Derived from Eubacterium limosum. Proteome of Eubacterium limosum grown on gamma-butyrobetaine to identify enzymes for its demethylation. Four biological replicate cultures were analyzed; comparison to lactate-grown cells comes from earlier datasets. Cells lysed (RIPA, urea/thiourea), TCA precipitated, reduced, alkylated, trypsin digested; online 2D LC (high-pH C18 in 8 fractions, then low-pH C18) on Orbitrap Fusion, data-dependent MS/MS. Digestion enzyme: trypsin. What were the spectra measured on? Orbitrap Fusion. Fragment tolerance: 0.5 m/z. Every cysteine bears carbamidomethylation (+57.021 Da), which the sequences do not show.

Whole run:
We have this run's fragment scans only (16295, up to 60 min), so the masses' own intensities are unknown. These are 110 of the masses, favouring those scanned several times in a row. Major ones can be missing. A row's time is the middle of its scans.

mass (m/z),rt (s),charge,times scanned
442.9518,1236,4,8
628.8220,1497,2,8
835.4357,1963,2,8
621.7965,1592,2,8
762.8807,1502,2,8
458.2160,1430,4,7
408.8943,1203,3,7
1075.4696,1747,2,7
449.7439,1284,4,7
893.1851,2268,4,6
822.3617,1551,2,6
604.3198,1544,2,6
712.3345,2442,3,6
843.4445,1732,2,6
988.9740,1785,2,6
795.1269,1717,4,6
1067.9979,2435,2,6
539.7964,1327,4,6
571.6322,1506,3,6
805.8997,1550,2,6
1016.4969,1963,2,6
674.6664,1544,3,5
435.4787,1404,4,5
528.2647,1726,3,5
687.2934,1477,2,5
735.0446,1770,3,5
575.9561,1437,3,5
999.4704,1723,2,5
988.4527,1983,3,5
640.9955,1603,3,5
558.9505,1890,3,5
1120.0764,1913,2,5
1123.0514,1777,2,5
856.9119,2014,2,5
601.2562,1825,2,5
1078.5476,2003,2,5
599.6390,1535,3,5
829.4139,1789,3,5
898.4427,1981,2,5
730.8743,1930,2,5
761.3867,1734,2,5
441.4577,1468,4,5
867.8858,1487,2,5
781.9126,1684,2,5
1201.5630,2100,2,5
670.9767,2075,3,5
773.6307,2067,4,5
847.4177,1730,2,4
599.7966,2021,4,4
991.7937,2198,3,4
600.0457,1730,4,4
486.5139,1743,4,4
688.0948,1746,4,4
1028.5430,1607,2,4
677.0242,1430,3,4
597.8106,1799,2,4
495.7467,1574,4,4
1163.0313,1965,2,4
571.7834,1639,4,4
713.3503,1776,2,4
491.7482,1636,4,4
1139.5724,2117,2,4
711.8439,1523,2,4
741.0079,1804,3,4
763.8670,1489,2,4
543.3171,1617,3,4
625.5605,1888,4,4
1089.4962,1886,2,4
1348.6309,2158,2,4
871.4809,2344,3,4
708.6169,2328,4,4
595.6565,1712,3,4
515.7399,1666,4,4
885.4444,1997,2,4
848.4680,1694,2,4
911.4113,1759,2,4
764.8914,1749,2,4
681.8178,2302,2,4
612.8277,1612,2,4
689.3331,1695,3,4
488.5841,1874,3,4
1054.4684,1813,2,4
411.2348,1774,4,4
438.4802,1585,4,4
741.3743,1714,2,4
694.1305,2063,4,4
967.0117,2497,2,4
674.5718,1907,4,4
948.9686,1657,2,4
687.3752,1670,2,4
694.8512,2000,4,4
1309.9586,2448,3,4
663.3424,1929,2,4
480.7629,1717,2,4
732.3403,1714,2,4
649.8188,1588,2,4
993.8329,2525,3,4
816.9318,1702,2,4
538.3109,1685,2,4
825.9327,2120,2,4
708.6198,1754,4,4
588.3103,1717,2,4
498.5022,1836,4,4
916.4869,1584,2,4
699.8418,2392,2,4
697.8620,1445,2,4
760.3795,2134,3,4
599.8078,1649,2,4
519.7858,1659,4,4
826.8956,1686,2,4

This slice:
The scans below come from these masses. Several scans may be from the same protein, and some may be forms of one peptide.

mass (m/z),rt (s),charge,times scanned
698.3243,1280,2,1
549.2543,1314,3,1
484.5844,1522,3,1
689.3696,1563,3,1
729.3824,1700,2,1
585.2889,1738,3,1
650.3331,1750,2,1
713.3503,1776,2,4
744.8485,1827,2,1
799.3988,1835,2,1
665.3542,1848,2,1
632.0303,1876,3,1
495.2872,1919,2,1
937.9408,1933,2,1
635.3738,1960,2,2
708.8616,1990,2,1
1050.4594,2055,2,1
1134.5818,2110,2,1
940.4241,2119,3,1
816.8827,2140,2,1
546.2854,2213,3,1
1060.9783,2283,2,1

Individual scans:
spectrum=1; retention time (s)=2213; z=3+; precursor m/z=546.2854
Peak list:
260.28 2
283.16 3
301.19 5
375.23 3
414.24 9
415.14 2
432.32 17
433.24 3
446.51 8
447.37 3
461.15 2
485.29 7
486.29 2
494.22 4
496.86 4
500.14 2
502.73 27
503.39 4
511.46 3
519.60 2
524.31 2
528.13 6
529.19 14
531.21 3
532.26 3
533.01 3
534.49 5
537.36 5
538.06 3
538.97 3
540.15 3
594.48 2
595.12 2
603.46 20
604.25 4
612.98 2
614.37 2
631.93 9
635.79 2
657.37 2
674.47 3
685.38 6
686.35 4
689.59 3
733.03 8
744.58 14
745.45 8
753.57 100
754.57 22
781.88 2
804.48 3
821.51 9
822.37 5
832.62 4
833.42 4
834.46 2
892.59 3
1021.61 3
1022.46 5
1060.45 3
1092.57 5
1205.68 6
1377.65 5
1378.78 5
Assigned peaks: 260.28 (y2 +KL); 432.32 (y4 +GD); 733.03 (y14^2); 674.47 (b7); 821.51 (b8 +F); 892.59 (b9 +A); 1021.61 (b10 +E); 511.46 (b10^2); 1092.57 (b11 +A); 1205.68 (b12 +L); 603.46 (b12^2); 1377.65 (b14 +GD); 689.59 (b14^2); 753.57 (b15^2 +K); 414.24 (y4-H2O); 594.48 (b12-H2O^2); 744.58 (b15-H2O^2); 631.93 (y12^2 or b13^2); 415.14 (y4-H2O 13C); 433.24 (y4 13C); 822.37 (b8 13C); 1378.78 (b14 13C)
Putative peptide: TATTADLFAEALGDKL
Probability: 99%

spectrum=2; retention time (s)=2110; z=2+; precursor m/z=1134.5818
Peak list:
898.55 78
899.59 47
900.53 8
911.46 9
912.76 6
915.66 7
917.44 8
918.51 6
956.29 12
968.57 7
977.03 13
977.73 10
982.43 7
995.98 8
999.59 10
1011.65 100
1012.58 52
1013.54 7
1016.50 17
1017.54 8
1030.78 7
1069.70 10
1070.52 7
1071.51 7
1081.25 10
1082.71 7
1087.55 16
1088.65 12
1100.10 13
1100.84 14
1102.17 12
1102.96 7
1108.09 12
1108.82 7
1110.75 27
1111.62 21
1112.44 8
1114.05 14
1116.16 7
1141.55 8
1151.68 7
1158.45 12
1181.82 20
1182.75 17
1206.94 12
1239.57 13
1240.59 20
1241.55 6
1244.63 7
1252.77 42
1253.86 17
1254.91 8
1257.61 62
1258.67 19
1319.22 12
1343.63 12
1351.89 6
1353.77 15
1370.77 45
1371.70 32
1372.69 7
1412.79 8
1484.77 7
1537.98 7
Assigned peaks: 898.55 (y10); 1011.65 (y11 +L); 1110.75 (y12 +V); 1181.82 (y13 +A); 1252.77 (y14 +A); 1351.89 (y15 +V); 1537.98 (y17 +DA); 917.44 (b8); 1016.50 (b9 +V); 1087.55 (b10 +A); 1158.45 (b11 +A); 1257.61 (b12 +V); 1370.77 (b13 +L); 1141.55 (b11-NH3); 1239.57 (b12-H2O); 1240.59 (b12-NH3); 1353.77 (b13-NH3); 899.59 (y10 13C); 1012.58 (y11 13C); 1017.54 (b9 13C); 1088.65 (b10 13C); 1111.62 (y12 13C); 1182.75 (y13 13C); 1241.55 (b12-NH3 13C); 1253.86 (y14 13C); 1258.67 (b12 13C); 1371.70 (b13 13C)
Putative peptide: ENMDQLDAVAAVLPAGTLSGAPK
Probability: 90%

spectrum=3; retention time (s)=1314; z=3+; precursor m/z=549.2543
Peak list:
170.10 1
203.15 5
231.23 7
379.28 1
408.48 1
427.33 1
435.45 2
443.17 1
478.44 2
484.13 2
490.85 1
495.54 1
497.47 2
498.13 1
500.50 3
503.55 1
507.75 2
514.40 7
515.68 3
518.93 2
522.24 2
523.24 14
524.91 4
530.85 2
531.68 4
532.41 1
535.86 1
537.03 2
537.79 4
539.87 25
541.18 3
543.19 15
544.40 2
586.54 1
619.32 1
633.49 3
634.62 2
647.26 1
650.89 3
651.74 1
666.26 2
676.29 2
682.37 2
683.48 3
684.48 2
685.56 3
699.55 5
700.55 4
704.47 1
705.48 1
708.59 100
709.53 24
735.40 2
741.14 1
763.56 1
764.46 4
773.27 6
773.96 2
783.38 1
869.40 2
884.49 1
Assigned peaks: 633.49 (y6); 650.89 (y12^2); 708.59 (y13^2 +N(+0.98)); 773.27 (y14^2 +E); 231.23 (b2 +TE); 514.40 (y5-H2O); 699.55 (y13-H2O^2); 522.24 (b5-H2O); 523.24 (b5-NH3); 203.15 (a2); 543.19 (precursor-H2O^3)
Putative peptide: TEN(+0.98)GHICEATNSAIK
Probability: 95%

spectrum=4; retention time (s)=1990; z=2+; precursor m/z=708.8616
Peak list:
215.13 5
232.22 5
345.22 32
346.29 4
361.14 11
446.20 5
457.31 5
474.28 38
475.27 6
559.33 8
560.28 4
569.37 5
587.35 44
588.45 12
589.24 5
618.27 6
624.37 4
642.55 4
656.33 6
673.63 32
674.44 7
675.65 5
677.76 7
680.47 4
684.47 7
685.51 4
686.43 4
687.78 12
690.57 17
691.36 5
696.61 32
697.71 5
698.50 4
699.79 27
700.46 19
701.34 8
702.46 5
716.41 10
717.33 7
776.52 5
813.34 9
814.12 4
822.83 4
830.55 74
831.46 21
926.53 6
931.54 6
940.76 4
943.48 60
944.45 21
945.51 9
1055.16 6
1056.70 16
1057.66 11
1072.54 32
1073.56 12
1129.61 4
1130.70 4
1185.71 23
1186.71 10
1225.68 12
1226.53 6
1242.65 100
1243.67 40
Assigned peaks: 345.22 (y3 +GIR); 716.41 (y6 +ELE); 830.55 (y7 +N); 1056.70 (y9 +II); 1185.71 (y10 +E); 673.63 (y11^2 +C); 232.22 (b2 +AC); 361.14 (b3 +E); 701.34 (b6 +IIN); 1072.54 (b9 +ELE); 1129.61 (b10 +G); 1242.65 (b11 +I); 457.31 (y4-NH3); 215.13 (b2-NH3); 684.47 (b6-NH3); 813.34 (b7-NH3); 1225.68 (b11-NH3); 446.20 (a4); 559.33 (a5); 474.28 (y4 or b4); 587.35 (y5 or b5); 943.48 (y8 or b8); 699.79 (precursor-H2O^2); 702.46 (b6 13C); 831.46 (y7 13C); 1057.66 (y9 13C); 1073.56 (b9 13C); 1186.71 (y10 13C); 1226.53 (b11-NH3 13C); 1243.67 (b11 13C)
Putative peptide: ACEIINELEGIR
Probability: 99%

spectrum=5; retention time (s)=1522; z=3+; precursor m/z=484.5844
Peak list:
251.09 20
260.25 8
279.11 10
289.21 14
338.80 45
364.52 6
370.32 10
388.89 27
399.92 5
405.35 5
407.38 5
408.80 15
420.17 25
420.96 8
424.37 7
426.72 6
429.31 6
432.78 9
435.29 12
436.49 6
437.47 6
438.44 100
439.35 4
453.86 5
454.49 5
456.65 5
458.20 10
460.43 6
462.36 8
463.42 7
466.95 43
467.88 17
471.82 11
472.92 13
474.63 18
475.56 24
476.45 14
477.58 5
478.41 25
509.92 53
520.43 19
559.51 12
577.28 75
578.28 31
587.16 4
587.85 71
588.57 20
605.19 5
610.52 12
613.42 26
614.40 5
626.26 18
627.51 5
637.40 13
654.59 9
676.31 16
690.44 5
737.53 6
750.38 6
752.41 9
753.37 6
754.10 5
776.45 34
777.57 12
Assigned peaks: 405.35 (y3 +ETR); 577.28 (y5 +GD); 289.21 (y5^2); 676.31 (y6 +V); 338.80 (y6^2); 420.17 (y7^2 +Y); 613.42 (b5); 776.45 (b6 +Y); 388.89 (b6^2); 438.44 (b7^2 +V); 466.95 (b8^2 +G); 578.28 (y5 13C); 614.40 (b5 13C); 777.57 (b6 13C)
Putative peptide: KEELLYVGDETR
Probability: 99%

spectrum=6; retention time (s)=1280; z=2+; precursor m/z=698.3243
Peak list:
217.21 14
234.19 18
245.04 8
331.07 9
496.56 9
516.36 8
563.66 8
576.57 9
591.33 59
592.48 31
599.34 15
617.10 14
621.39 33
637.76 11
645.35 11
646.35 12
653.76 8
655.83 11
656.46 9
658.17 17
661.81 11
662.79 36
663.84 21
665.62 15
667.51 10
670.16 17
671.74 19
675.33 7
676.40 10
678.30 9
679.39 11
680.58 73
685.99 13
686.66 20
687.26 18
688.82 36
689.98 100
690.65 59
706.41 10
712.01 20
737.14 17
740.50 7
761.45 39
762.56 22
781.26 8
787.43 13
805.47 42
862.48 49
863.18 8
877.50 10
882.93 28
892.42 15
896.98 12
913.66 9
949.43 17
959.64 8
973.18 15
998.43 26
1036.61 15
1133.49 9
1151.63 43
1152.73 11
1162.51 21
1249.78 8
Assigned peaks: 234.19 (y2 +SK); 591.33 (y5 +NQD); 761.45 (y7 +AV); 862.48 (y8 +T); 949.43 (y9 +S); 1036.61 (y10 +S); 1151.63 (y11 +D); 576.57 (y11^2); 245.04 (b2 +ML); 706.41 (b7); 805.47 (b8 +V); 1162.51 (b11 +NQD); 1249.78 (b12 +S); 516.36 (b5-H2O); 787.43 (b8-H2O); 217.21 (a2 or y2-NH3); 688.82 (precursor-H2O^2); 762.56 (y7 13C); 1152.73 (y11 13C)
Putative peptide: MLDSSTAVNQDSK
Probability: 99%

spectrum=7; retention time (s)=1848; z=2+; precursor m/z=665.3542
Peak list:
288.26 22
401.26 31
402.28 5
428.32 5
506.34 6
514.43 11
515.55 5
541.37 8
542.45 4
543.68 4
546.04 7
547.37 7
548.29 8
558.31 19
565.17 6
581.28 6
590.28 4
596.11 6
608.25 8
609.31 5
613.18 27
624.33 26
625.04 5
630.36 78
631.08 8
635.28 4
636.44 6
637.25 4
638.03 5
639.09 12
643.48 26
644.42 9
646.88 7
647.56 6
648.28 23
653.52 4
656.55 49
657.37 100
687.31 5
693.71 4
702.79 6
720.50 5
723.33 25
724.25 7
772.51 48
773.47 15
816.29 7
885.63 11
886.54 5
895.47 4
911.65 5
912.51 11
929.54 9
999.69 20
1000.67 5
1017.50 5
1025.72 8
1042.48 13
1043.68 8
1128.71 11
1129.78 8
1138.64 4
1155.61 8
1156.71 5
Assigned peaks: 288.26 (y2 +IR); 401.26 (y3 +I); 514.43 (y4 +I); 643.48 (y5 +E); 772.51 (y6 +E); 885.63 (y7 +L); 999.69 (y8 +N); 1128.71 (y9 +E); 558.31 (b5); 687.31 (b6 +E); 816.29 (b7 +E); 929.54 (b8 +I); 1042.48 (b9 +I); 1155.61 (b10 +I); 428.32 (b4-NH3); 541.37 (b5-NH3); 912.51 (b8-NH3); 1138.64 (b10-NH3); 656.55 (precursor-H2O^2); 402.28 (y3 13C); 542.45 (b5-NH3 13C); 644.42 (y5 13C); 773.47 (y6 13C); 886.54 (y7 13C); 1000.67 (y8 13C); 1129.78 (y9 13C); 1156.71 (b10 13C)
Putative peptide: SNENLEEIIIR
Probability: 99%

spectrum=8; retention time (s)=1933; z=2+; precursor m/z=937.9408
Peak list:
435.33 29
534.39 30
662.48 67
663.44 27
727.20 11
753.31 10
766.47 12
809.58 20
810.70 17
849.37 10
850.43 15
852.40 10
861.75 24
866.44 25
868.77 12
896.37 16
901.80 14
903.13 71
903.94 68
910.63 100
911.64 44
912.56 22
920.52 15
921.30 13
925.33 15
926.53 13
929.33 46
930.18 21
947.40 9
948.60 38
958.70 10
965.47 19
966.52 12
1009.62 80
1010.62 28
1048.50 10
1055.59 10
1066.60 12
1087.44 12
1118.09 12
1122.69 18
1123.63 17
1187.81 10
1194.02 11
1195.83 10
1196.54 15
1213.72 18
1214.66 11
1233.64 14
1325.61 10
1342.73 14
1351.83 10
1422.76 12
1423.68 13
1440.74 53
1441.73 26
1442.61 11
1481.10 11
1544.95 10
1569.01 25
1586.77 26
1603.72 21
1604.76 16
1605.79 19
Assigned peaks: 435.33 (y3 +YPR); 534.39 (y4 +V); 662.48 (y5 +Q); 809.58 (y6 +F); 910.63 (y7 +T); 1009.62 (y8 +V); 1122.69 (y9 +I); 1351.83 (y11 +ND); 753.31 (b6); 866.44 (b7 +I); 965.47 (b8 +V); 1066.60 (b9 +T); 1213.72 (b10 +F); 1440.74 (b12 +QV); 1603.72 (b13 +Y); 849.37 (b7-NH3); 947.40 (b8-H2O); 1048.50 (b9-H2O); 1196.54 (b10-NH3); 1422.76 (b12-H2O); 1423.68 (b12-NH3); 1586.77 (b13-NH3); 929.33 (precursor-H2O^2); 663.44 (y5 13C); 911.64 (y7 13C); 966.52 (b8 13C); 1010.62 (y8 13C); 1214.66 (b10 13C); 1441.73 (b12 13C); 1604.76 (b13 13C)
Putative peptide: FCSENDIVTFQVYPR
Probability: 99%

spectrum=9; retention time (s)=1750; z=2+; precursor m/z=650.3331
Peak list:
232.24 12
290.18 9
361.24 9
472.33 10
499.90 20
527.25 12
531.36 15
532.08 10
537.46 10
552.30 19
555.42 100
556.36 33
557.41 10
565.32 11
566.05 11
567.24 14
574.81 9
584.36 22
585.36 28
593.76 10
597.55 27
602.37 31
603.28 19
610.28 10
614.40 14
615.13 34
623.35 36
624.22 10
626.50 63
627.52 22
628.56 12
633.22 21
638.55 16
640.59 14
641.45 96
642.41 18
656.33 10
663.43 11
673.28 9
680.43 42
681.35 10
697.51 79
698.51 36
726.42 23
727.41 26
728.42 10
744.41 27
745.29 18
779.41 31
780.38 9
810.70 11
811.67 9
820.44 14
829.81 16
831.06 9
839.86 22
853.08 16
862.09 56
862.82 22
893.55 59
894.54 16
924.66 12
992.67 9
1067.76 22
Assigned peaks: 552.30 (y4); 680.43 (y5 +Q); 779.41 (y6 +V); 893.55 (y7 +N); 992.67 (y8 +V); 663.43 (y5-NH3); 290.18 (b3-H2O); 602.37 (b6-H2O); 641.45 (precursor-H2O^2); 681.35 (y5 13C); 780.38 (y6 13C); 894.54 (y7 13C)
Putative peptide: YGSVNVQEYLK
Probability: 99%

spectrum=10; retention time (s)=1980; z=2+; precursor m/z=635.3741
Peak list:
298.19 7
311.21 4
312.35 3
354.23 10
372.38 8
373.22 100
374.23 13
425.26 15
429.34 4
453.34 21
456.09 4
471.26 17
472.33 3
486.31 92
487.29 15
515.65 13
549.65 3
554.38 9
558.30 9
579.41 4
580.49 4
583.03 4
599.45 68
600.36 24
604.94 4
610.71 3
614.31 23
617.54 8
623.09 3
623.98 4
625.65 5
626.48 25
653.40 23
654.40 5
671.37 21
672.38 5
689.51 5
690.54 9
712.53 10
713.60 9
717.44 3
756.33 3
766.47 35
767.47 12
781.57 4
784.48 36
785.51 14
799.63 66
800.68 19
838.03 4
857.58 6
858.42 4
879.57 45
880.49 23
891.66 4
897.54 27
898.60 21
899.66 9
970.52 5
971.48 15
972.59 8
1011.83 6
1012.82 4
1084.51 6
Assigned peaks: 373.22 (y3 +PTR); 486.31 (y4 +I); 599.45 (y5 +I); 712.53 (y6 +I); 799.63 (y7 +S); 898.60 (y8 +V); 471.26 (b4); 558.30 (b5 +S); 671.37 (b6 +I); 784.48 (b7 +I); 897.54 (b8 +I); 781.57 (y7-H2O); 354.23 (b3-H2O); 453.34 (b4-H2O); 653.40 (b6-H2O); 766.47 (b7-H2O); 879.57 (b8-H2O); 626.48 (precursor-H2O^2); 374.23 (y3 13C); 472.33 (b4 13C); 487.29 (y4 13C); 600.36 (y5 13C); 654.40 (b6-H2O 13C); 672.38 (b6 13C); 767.47 (b7-H2O 13C); 785.51 (b7 13C); 800.68 (y7 13C); 880.49 (b8-H2O 13C); 899.66 (y8 13C)
Putative peptide: EELVSIIIPTR
Probability: 99%

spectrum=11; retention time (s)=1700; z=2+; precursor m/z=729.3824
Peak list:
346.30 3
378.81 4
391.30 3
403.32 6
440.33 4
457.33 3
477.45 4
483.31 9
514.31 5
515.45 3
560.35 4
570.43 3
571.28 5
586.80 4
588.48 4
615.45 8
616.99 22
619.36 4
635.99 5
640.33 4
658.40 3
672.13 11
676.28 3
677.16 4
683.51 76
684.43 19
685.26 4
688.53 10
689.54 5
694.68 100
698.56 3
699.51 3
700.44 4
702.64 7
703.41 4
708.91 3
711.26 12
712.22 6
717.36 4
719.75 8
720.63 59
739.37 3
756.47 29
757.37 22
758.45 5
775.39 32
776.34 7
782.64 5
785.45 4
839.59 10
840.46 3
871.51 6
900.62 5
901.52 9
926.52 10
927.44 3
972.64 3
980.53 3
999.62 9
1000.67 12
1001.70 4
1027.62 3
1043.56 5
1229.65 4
Assigned peaks: 515.45 (y4); 683.51 (y6 +PA); 782.64 (y7 +V); 839.59 (y8 +G); 926.52 (y9 +S); 1027.62 (y10 +T); 1229.65 (y12 +SD); 615.45 (y12^2); 619.36 (b6); 676.28 (b7 +G); 775.39 (b8 +V); 514.31 (b5-H2O); 658.40 (b7-H2O); 403.32 (a4); 720.63 (precursor-H2O^2); 684.43 (y6 13C); 776.34 (b8 13C); 840.46 (y8 13C); 927.44 (y9 13C)
Putative peptide: EVSDTSGVPANLLR
Probability: 99%

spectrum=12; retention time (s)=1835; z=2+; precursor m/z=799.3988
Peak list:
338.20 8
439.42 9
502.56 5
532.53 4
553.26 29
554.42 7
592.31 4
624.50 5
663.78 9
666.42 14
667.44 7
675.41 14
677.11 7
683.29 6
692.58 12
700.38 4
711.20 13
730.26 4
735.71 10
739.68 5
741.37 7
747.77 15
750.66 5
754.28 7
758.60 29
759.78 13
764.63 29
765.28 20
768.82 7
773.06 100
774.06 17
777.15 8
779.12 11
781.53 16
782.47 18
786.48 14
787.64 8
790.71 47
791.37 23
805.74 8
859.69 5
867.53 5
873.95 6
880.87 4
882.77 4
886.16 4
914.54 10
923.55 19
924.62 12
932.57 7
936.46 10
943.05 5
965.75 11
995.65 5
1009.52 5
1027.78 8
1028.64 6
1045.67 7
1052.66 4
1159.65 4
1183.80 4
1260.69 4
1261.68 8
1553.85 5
Assigned peaks: 338.20 (y2 +YR); 439.42 (y3 +T); 553.26 (y4 +N); 666.42 (y5 +L); 923.55 (y8 +GSL); 1052.66 (y9 +E); 1183.80 (y10 +M); 592.31 (y10^2); 692.58 (y12^2 +AE); 675.41 (b6); 932.57 (b9 +GSL); 1045.67 (b10 +L); 1159.65 (b11 +N); 1260.69 (b12 +T); 914.54 (b9-H2O); 790.71 (precursor-H2O^2); 554.42 (y4 13C); 667.44 (y5 13C); 924.62 (y8 13C)
Putative peptide: LTAEMEGSLLNTYR
Probability: 99%

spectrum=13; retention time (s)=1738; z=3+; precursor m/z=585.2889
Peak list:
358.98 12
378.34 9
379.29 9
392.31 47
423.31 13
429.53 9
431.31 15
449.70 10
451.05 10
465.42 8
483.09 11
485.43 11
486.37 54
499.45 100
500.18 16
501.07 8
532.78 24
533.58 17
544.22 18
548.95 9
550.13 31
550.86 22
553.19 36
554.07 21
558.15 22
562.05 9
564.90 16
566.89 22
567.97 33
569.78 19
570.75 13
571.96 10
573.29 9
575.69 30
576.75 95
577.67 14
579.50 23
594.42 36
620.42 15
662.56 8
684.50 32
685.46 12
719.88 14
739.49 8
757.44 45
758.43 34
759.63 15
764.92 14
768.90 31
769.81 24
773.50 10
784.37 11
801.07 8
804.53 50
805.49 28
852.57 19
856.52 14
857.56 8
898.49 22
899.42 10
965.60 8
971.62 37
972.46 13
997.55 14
Assigned peaks: 431.31 (y4); 594.42 (y5 +Y); 757.44 (y6 +Y); 856.52 (y7 +V); 971.62 (y8 +D); 486.37 (y8^2); 567.97 (y9^2 +Y); 620.42 (b7); 392.31 (b8^2 +Y); 898.49 (b9 +D); 449.70 (b9^2); 997.55 (b10 +V); 499.45 (b10^2); 662.56 (b12^2 +YY); 768.90 (b14^2 +NV); 804.53 (b15^2 +A); 739.49 (y6-H2O); 579.50 (precursor-H2O^3); 857.56 (y7 13C); 899.42 (b9 13C); 972.46 (y8 13C)
Putative peptide: HGASPGLYDVYYNVAK
Probability: 99%

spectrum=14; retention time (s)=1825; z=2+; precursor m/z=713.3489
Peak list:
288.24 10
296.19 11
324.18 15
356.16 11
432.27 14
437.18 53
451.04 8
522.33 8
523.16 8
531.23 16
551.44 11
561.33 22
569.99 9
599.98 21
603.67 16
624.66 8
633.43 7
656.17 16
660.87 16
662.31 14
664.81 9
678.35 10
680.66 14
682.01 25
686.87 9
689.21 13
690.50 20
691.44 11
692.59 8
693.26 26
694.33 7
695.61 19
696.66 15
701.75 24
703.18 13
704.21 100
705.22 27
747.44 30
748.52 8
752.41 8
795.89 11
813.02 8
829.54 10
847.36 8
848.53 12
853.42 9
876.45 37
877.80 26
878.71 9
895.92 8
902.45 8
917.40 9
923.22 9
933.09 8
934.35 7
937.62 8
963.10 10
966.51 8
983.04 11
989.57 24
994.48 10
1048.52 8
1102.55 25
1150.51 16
Assigned peaks: 432.27 (y4); 561.33 (y5 +E); 747.44 (y7 +SV); 876.45 (y8 +E); 989.57 (y9 +L); 1102.55 (y10 +L); 633.43 (y11^2 +Y); 324.18 (b2 +CY); 437.18 (b3 +L); 994.48 (b8); 1150.51 (b10 +GV); 847.36 (b7-H2O); 296.19 (a2); 522.33 (a4); 966.51 (a8); 704.21 (precursor-H2O^2); 748.52 (y7 13C)
Putative peptide: CYLLESVEGVEK
Probability: 99%

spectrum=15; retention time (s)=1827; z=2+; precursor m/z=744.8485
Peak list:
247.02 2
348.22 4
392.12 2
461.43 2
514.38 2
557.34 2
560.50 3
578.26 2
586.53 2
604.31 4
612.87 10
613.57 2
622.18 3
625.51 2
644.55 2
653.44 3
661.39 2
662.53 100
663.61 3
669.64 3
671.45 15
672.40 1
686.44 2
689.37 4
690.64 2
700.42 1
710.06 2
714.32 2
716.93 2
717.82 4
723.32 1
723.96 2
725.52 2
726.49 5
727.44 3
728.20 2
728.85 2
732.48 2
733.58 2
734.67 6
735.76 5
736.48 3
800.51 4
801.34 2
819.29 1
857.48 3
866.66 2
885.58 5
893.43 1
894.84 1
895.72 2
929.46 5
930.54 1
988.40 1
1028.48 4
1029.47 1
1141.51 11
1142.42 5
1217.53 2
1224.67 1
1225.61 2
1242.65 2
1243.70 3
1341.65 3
Assigned peaks: 348.22 (y3 +TVE); 461.43 (y4 +I); 560.50 (y5 +V); 689.37 (y6 +E); 885.58 (y8 +PV); 604.31 (b6); 800.51 (b8 +PV); 929.46 (b9 +E); 1028.48 (b10 +V); 1141.51 (b11 +I); 1242.65 (b12 +T); 671.45 (y6-H2O); 672.40 (y6-H2O 13C); 801.34 (b8 13C); 930.54 (b9 13C); 1029.47 (b10 13C); 1142.42 (b11 13C)
Putative peptide: EAADGCPVEVITVE
Probability: 99%

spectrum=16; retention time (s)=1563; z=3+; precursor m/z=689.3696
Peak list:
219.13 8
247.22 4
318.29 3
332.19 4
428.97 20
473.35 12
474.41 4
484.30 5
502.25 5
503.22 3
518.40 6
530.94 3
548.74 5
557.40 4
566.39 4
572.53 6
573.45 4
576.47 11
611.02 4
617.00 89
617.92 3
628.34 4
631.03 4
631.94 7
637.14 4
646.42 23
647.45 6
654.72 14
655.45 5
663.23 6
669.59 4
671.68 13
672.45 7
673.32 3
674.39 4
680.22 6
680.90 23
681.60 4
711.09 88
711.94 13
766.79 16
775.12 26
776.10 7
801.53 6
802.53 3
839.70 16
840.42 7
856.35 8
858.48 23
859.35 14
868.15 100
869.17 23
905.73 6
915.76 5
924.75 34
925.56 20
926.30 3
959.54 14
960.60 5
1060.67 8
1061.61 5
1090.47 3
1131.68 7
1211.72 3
Assigned peaks: 557.40 (y5); 856.35 (y8 +PSD); 428.97 (y8^2); 576.47 (y11^2 +PVV); 711.09 (y14^2 +PTA); 839.70 (y16^2 +EQ); 868.15 (y17^2 +G); 924.75 (y18^2 +I); 617.00 (y18^3); 219.13 (b2 +AF); 332.19 (b3 +I); 518.40 (b5 +GE); 646.42 (b6 +Q); 654.72 (b13^2); 655.45 (y6-NH3); 628.34 (b6-H2O); 775.12 (y15^2 or b16-H2O^2); 647.45 (b6 13C)
Putative peptide: AFIGEQPTAPVVPSDGQKPK
Probability: 99%

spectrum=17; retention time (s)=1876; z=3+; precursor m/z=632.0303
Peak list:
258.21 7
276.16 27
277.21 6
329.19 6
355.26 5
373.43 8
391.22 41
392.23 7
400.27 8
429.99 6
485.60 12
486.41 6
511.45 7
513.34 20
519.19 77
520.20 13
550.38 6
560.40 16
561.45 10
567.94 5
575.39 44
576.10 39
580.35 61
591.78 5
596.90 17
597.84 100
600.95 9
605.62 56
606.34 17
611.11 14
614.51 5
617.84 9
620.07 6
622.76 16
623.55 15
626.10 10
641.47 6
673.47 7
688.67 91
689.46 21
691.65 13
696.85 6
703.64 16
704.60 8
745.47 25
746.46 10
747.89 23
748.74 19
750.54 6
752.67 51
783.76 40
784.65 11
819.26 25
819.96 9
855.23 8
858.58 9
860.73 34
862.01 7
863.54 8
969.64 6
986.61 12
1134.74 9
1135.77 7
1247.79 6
Assigned peaks: -
Putative peptide: no reliable match

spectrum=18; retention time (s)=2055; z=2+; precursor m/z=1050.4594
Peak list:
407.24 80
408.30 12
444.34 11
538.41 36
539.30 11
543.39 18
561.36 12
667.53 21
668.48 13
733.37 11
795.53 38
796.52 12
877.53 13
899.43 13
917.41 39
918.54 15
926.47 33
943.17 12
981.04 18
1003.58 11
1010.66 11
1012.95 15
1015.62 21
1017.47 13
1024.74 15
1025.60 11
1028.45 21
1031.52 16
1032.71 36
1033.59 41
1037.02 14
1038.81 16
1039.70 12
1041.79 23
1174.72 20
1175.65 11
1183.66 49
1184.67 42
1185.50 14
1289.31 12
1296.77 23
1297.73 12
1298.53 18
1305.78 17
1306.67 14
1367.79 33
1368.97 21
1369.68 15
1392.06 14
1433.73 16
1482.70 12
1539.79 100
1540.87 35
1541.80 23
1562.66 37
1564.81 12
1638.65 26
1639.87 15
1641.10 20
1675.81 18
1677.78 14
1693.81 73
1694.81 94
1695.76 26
Assigned peaks: 407.24 (y3 +PYK); 538.41 (y4 +M); 667.53 (y5 +E); 795.53 (y6 +Q); 926.47 (y7 +M); 1183.66 (y9 +EQ); 1296.77 (y10 +L); 1367.79 (y11 +A); 1482.70 (y12 +D); 1539.79 (y13 +G); 1638.65 (y14 +V); 877.53 (y15^2 +D); 943.17 (y16^2 +M); 561.36 (b6); 733.37 (b8 +GD); 917.41 (b10 +AL); 1174.72 (b12 +EQ); 1305.78 (b13 +M); 1433.73 (b14 +Q); 1562.66 (b15 +E); 1693.81 (b16 +M); 444.34 (b5-H2O); 543.39 (b6-H2O); 899.43 (b10-H2O); 1028.45 (b11-H2O); 1675.81 (b16-H2O); 1041.79 (precursor-H2O^2); 408.30 (y3 13C); 539.30 (y4 13C); 796.52 (y6 13C); 918.54 (b10 13C); 1175.65 (b12 13C); 1184.67 (y9 13C); 1297.73 (y10 13C); 1306.67 (b13 13C); 1368.97 (y11 13C); 1540.87 (y13 13C); 1694.81 (b16 13C)
Putative peptide: SGAMDVGDALEQMQEMPYK
Probability: 99%

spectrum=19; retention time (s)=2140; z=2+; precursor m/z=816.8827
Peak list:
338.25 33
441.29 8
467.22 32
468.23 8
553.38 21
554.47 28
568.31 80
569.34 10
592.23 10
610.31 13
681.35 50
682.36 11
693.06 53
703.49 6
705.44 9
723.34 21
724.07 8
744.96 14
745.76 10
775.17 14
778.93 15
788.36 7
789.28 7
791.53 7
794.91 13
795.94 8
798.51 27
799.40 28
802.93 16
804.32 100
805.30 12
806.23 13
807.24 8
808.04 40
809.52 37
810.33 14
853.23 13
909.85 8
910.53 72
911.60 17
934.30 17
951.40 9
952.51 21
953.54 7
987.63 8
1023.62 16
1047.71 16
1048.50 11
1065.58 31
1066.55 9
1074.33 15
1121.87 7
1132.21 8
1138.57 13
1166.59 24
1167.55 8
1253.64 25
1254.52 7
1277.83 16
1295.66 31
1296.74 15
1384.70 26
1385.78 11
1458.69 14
Assigned peaks: 338.25 (y2 +YR); 467.22 (y3 +E); 568.31 (y4 +T); 681.35 (y5 +I); 809.52 (y6 +Q); 910.53 (y7 +T); 1023.62 (y8 +L); 1138.57 (y9 +D); 1253.64 (y10 +D); 1384.70 (y11 +M); 693.06 (y11^2); 610.31 (b5); 723.34 (b6 +L); 952.51 (b8 +TQ); 1065.58 (b9 +I); 1166.59 (b10 +T); 1295.66 (b11 +E); 1458.69 (b12 +Y); 791.53 (y6-H2O); 592.23 (b5-H2O); 705.44 (b6-H2O); 808.04 (precursor-H2O^2); 468.23 (y3 13C); 569.34 (y4 13C); 682.36 (y5 13C); 810.33 (y6 13C); 911.60 (y7 13C); 953.54 (b8 13C); 1066.55 (b9 13C); 1167.55 (b10 13C); 1254.52 (y10 13C); 1296.74 (b11 13C); 1385.78 (y11 13C)
Putative peptide: TFMDDLTQITEYR
Probability: 99%

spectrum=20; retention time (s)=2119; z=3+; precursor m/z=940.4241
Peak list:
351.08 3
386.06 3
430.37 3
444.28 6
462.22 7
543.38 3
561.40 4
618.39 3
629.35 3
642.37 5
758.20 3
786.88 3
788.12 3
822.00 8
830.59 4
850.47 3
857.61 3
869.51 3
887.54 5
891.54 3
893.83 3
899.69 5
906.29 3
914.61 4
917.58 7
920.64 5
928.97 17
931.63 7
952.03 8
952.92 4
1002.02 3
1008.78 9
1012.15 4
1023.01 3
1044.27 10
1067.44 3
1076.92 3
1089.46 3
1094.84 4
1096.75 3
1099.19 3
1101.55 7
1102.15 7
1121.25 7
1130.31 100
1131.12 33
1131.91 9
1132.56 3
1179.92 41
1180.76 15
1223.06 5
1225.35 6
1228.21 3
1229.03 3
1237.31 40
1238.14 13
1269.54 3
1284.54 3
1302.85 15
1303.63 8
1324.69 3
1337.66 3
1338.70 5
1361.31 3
Relative to scan 18, the neutral mass is about 719.35 Da heavier. Recurring here: scan 18's b6 and b10. Shifted by that mass, divided by the ion's charge: that scan's y15^2 to 1237.31 (y21^2 here), y16^2 to 1302.85 (y22^2 here).
Assigned peaks: 952.03 (y15^2); 1008.78 (y16^2 +L); 1044.27 (y17^2 +A); 1101.55 (y18^2 +D); 1130.31 (y19^2 +G); 1179.92 (y20^2 +V); 1237.31 (y21^2 +D); 1302.85 (y22^2 +M); 462.22 (b5); 561.40 (b6 +V); 618.39 (b7 +G); 917.58 (b10 +DAL); 1099.19 (b20^2)
Putative peptide: SGAMDVGDALEQMQEMPYKDLEYAK
Probability: 99%

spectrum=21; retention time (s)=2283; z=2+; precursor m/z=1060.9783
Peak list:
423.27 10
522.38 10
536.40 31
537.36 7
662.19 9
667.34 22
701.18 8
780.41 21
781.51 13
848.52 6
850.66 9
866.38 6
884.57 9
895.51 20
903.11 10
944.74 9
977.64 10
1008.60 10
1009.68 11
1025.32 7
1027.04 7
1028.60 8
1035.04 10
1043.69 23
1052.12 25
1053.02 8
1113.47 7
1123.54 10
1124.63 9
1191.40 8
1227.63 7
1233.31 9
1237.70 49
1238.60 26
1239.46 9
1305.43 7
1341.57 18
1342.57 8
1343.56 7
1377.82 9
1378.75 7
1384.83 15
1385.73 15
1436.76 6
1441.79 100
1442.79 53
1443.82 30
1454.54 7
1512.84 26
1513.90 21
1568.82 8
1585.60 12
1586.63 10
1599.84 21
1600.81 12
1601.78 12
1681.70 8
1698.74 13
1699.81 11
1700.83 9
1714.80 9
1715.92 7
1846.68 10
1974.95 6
Assigned peaks: 423.27 (y3 +FEK); 536.40 (y4 +L); 667.34 (y5 +M); 780.41 (y6 +L); 895.51 (y7 +D); 1008.60 (y8 +L); 1123.54 (y9 +D); 1237.70 (y10 +N); 1384.83 (y11 +F); 1441.79 (y12 +G); 1512.84 (y13 +A); 1599.84 (y14 +S); 1714.80 (y15 +D); 522.38 (b5); 1113.47 (b11); 1341.57 (b13 +LD); 1454.54 (b14 +L); 1585.60 (b15 +M); 1698.74 (b16 +L); 1974.95 (b18 +FE); 662.19 (b7-H2O); 866.38 (b9-H2O); 1436.76 (b14-H2O); 1681.70 (b16-NH3); 1052.12 (precursor-H2O^2); 537.36 (y4 13C); 781.51 (y6 13C); 1124.63 (y9 13C); 1238.60 (y10 13C); 1342.57 (b13 13C); 1385.73 (y11 13C); 1442.79 (y12 13C); 1513.90 (y13 13C); 1586.63 (b15 13C); 1600.81 (y14 13C); 1699.81 (b16 13C); 1715.92 (y15 13C)
Putative peptide: FSGDDSAGFNDLDLMLFEK
Probability: 99%

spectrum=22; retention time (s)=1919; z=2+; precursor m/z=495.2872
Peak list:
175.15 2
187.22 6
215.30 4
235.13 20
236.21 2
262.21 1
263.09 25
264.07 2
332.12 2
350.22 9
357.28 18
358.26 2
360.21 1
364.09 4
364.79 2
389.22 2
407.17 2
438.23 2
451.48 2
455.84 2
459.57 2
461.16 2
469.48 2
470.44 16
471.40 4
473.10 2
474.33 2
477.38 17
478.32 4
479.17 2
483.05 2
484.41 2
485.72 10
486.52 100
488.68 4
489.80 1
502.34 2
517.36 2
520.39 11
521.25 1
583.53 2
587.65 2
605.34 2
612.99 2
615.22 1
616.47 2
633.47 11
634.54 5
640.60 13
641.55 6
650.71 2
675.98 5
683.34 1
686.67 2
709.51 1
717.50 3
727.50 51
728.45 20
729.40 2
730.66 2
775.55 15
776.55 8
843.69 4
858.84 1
Assigned peaks: 357.28 (y3 +PIK); 470.44 (y4 +I); 640.60 (y6 +GI); 727.50 (y7 +S); 263.09 (b2 +DF); 350.22 (b3 +S); 520.39 (b5 +GI); 633.47 (b6 +I); 843.69 (b8 +PI); 332.12 (b3-H2O); 389.22 (b4-H2O); 502.34 (b5-H2O); 235.13 (a2); 486.52 (precursor-H2O^2); 358.26 (y3 13C); 471.40 (y4 13C); 521.25 (b5 13C); 634.54 (b6 13C); 641.55 (y6 13C); 728.45 (y7 13C)
Putative peptide: DFSGIIPIK
Probability: 99%

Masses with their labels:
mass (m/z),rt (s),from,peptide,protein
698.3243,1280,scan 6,MLDSSTAVNQDSK,Glycosyl transferase family 2 (A0AAC9QTE5)
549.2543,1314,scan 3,TEN(+0.98)GHICEATNSAIK,Glycosyl transferase family 2 (A0AAC9QTE5)
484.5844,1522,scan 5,KEELLYVGDETR,HAD-IA family hydrolase (A0AAC9W2A1)
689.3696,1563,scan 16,AFIGEQPTAPVVPSDGQKPK,DUF4355 domain-containing protein (A0AAC9W1N4)
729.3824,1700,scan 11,EVSDTSGVPANLLR,DUF4355 domain-containing protein (A0AAC9W1N4)
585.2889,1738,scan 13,HGASPGLYDVYYNVAK,Glycosyl transferase family 2 (A0AAC9QTE5)
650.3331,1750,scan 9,YGSVNVQEYLK,trpE
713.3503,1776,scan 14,CYLLESVEGVEK,trpE
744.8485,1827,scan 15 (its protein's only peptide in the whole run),EAADGCPVEVITVE,Ferredoxin (A0AAC9W2S4) (rests on one peptide)
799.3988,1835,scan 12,LTAEMEGSLLNTYR,trpE
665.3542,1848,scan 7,SNENLEEIIIR,Glycosyl transferase family 2 (A0AAC9QTE5)
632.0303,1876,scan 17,unassigned,-
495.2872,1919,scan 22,DFSGIIPIK,Glycosyl transferase family 2 (A0AAC9QTE5)
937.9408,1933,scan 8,FCSENDIVTFQVYPR,Glycosyl transferase family 2 (A0AAC9QTE5)
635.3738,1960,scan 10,EELVSIIIPTR,Glycosyl transferase family 2 (A0AAC9QTE5)
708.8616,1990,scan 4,ACEIINELEGIR,trpE
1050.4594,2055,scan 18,SGAMDVGDALEQMQEMPYK,1-(5-phosphoribosyl)-5-amino-4-imidazole-carboxylate carboxylase (A0AAC9W3G5)
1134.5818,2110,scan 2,ENMDQLDAVAAVLPAGTLSGAPK,trpE
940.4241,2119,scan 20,SGAMDVGDALEQMQEMPYKDLEYAK,1-(5-phosphoribosyl)-5-amino-4-imidazole-carboxylate carboxylase (A0AAC9W3G5)
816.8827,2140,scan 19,TFMDDLTQITEYR,HAD-IA family hydrolase (A0AAC9W2A1)
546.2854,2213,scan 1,TATTADLFAEALGDKL,DUF4355 domain-containing protein (A0AAC9W1N4)
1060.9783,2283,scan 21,FSGDDSAGFNDLDLMLFEK,trpE

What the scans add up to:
- Scans 1, 11 and 16: 3 peptides of DUF4355 domain-containing protein (B2M23_00020, A0AAC9W1N4). These scans cover residues 98-111, 127-146 and 149-164 of its 164 residues.
- Scans 2, 4, 9, 12, 14 and 21: 6 peptides of Anthranilate synthase component 1 (trpE, A0AAC9QWH0). These scans cover residues 46-57, 138-156, 247-260, 349-359, 379-401 and 404-415 of its 488 residues.
- Scans 3, 6, 7, 8, 10, 13 and 22: 7 peptides of Glycosyl transferase family 2 (B2M23_07250, A0AAC9QTE5). These scans cover residues 46-56, 85-108, 245-259, 381-393 and 419-445 of its 709 residues.
- Scans 5 and 19: 2 peptides of HAD-IA family hydrolase (B2M23_04810, A0AAC9W2A1). These scans cover residues 91-103 and 153-164 of its 212 residues.
- Scans 18 and 20: 2 peptides of 1-(5-phosphoribosyl)-5-amino-4-imidazole-carboxylate carboxylase (B2M23_11060, A0AAC9W3G5). These scans cover residues 15-39 of its 249 residues.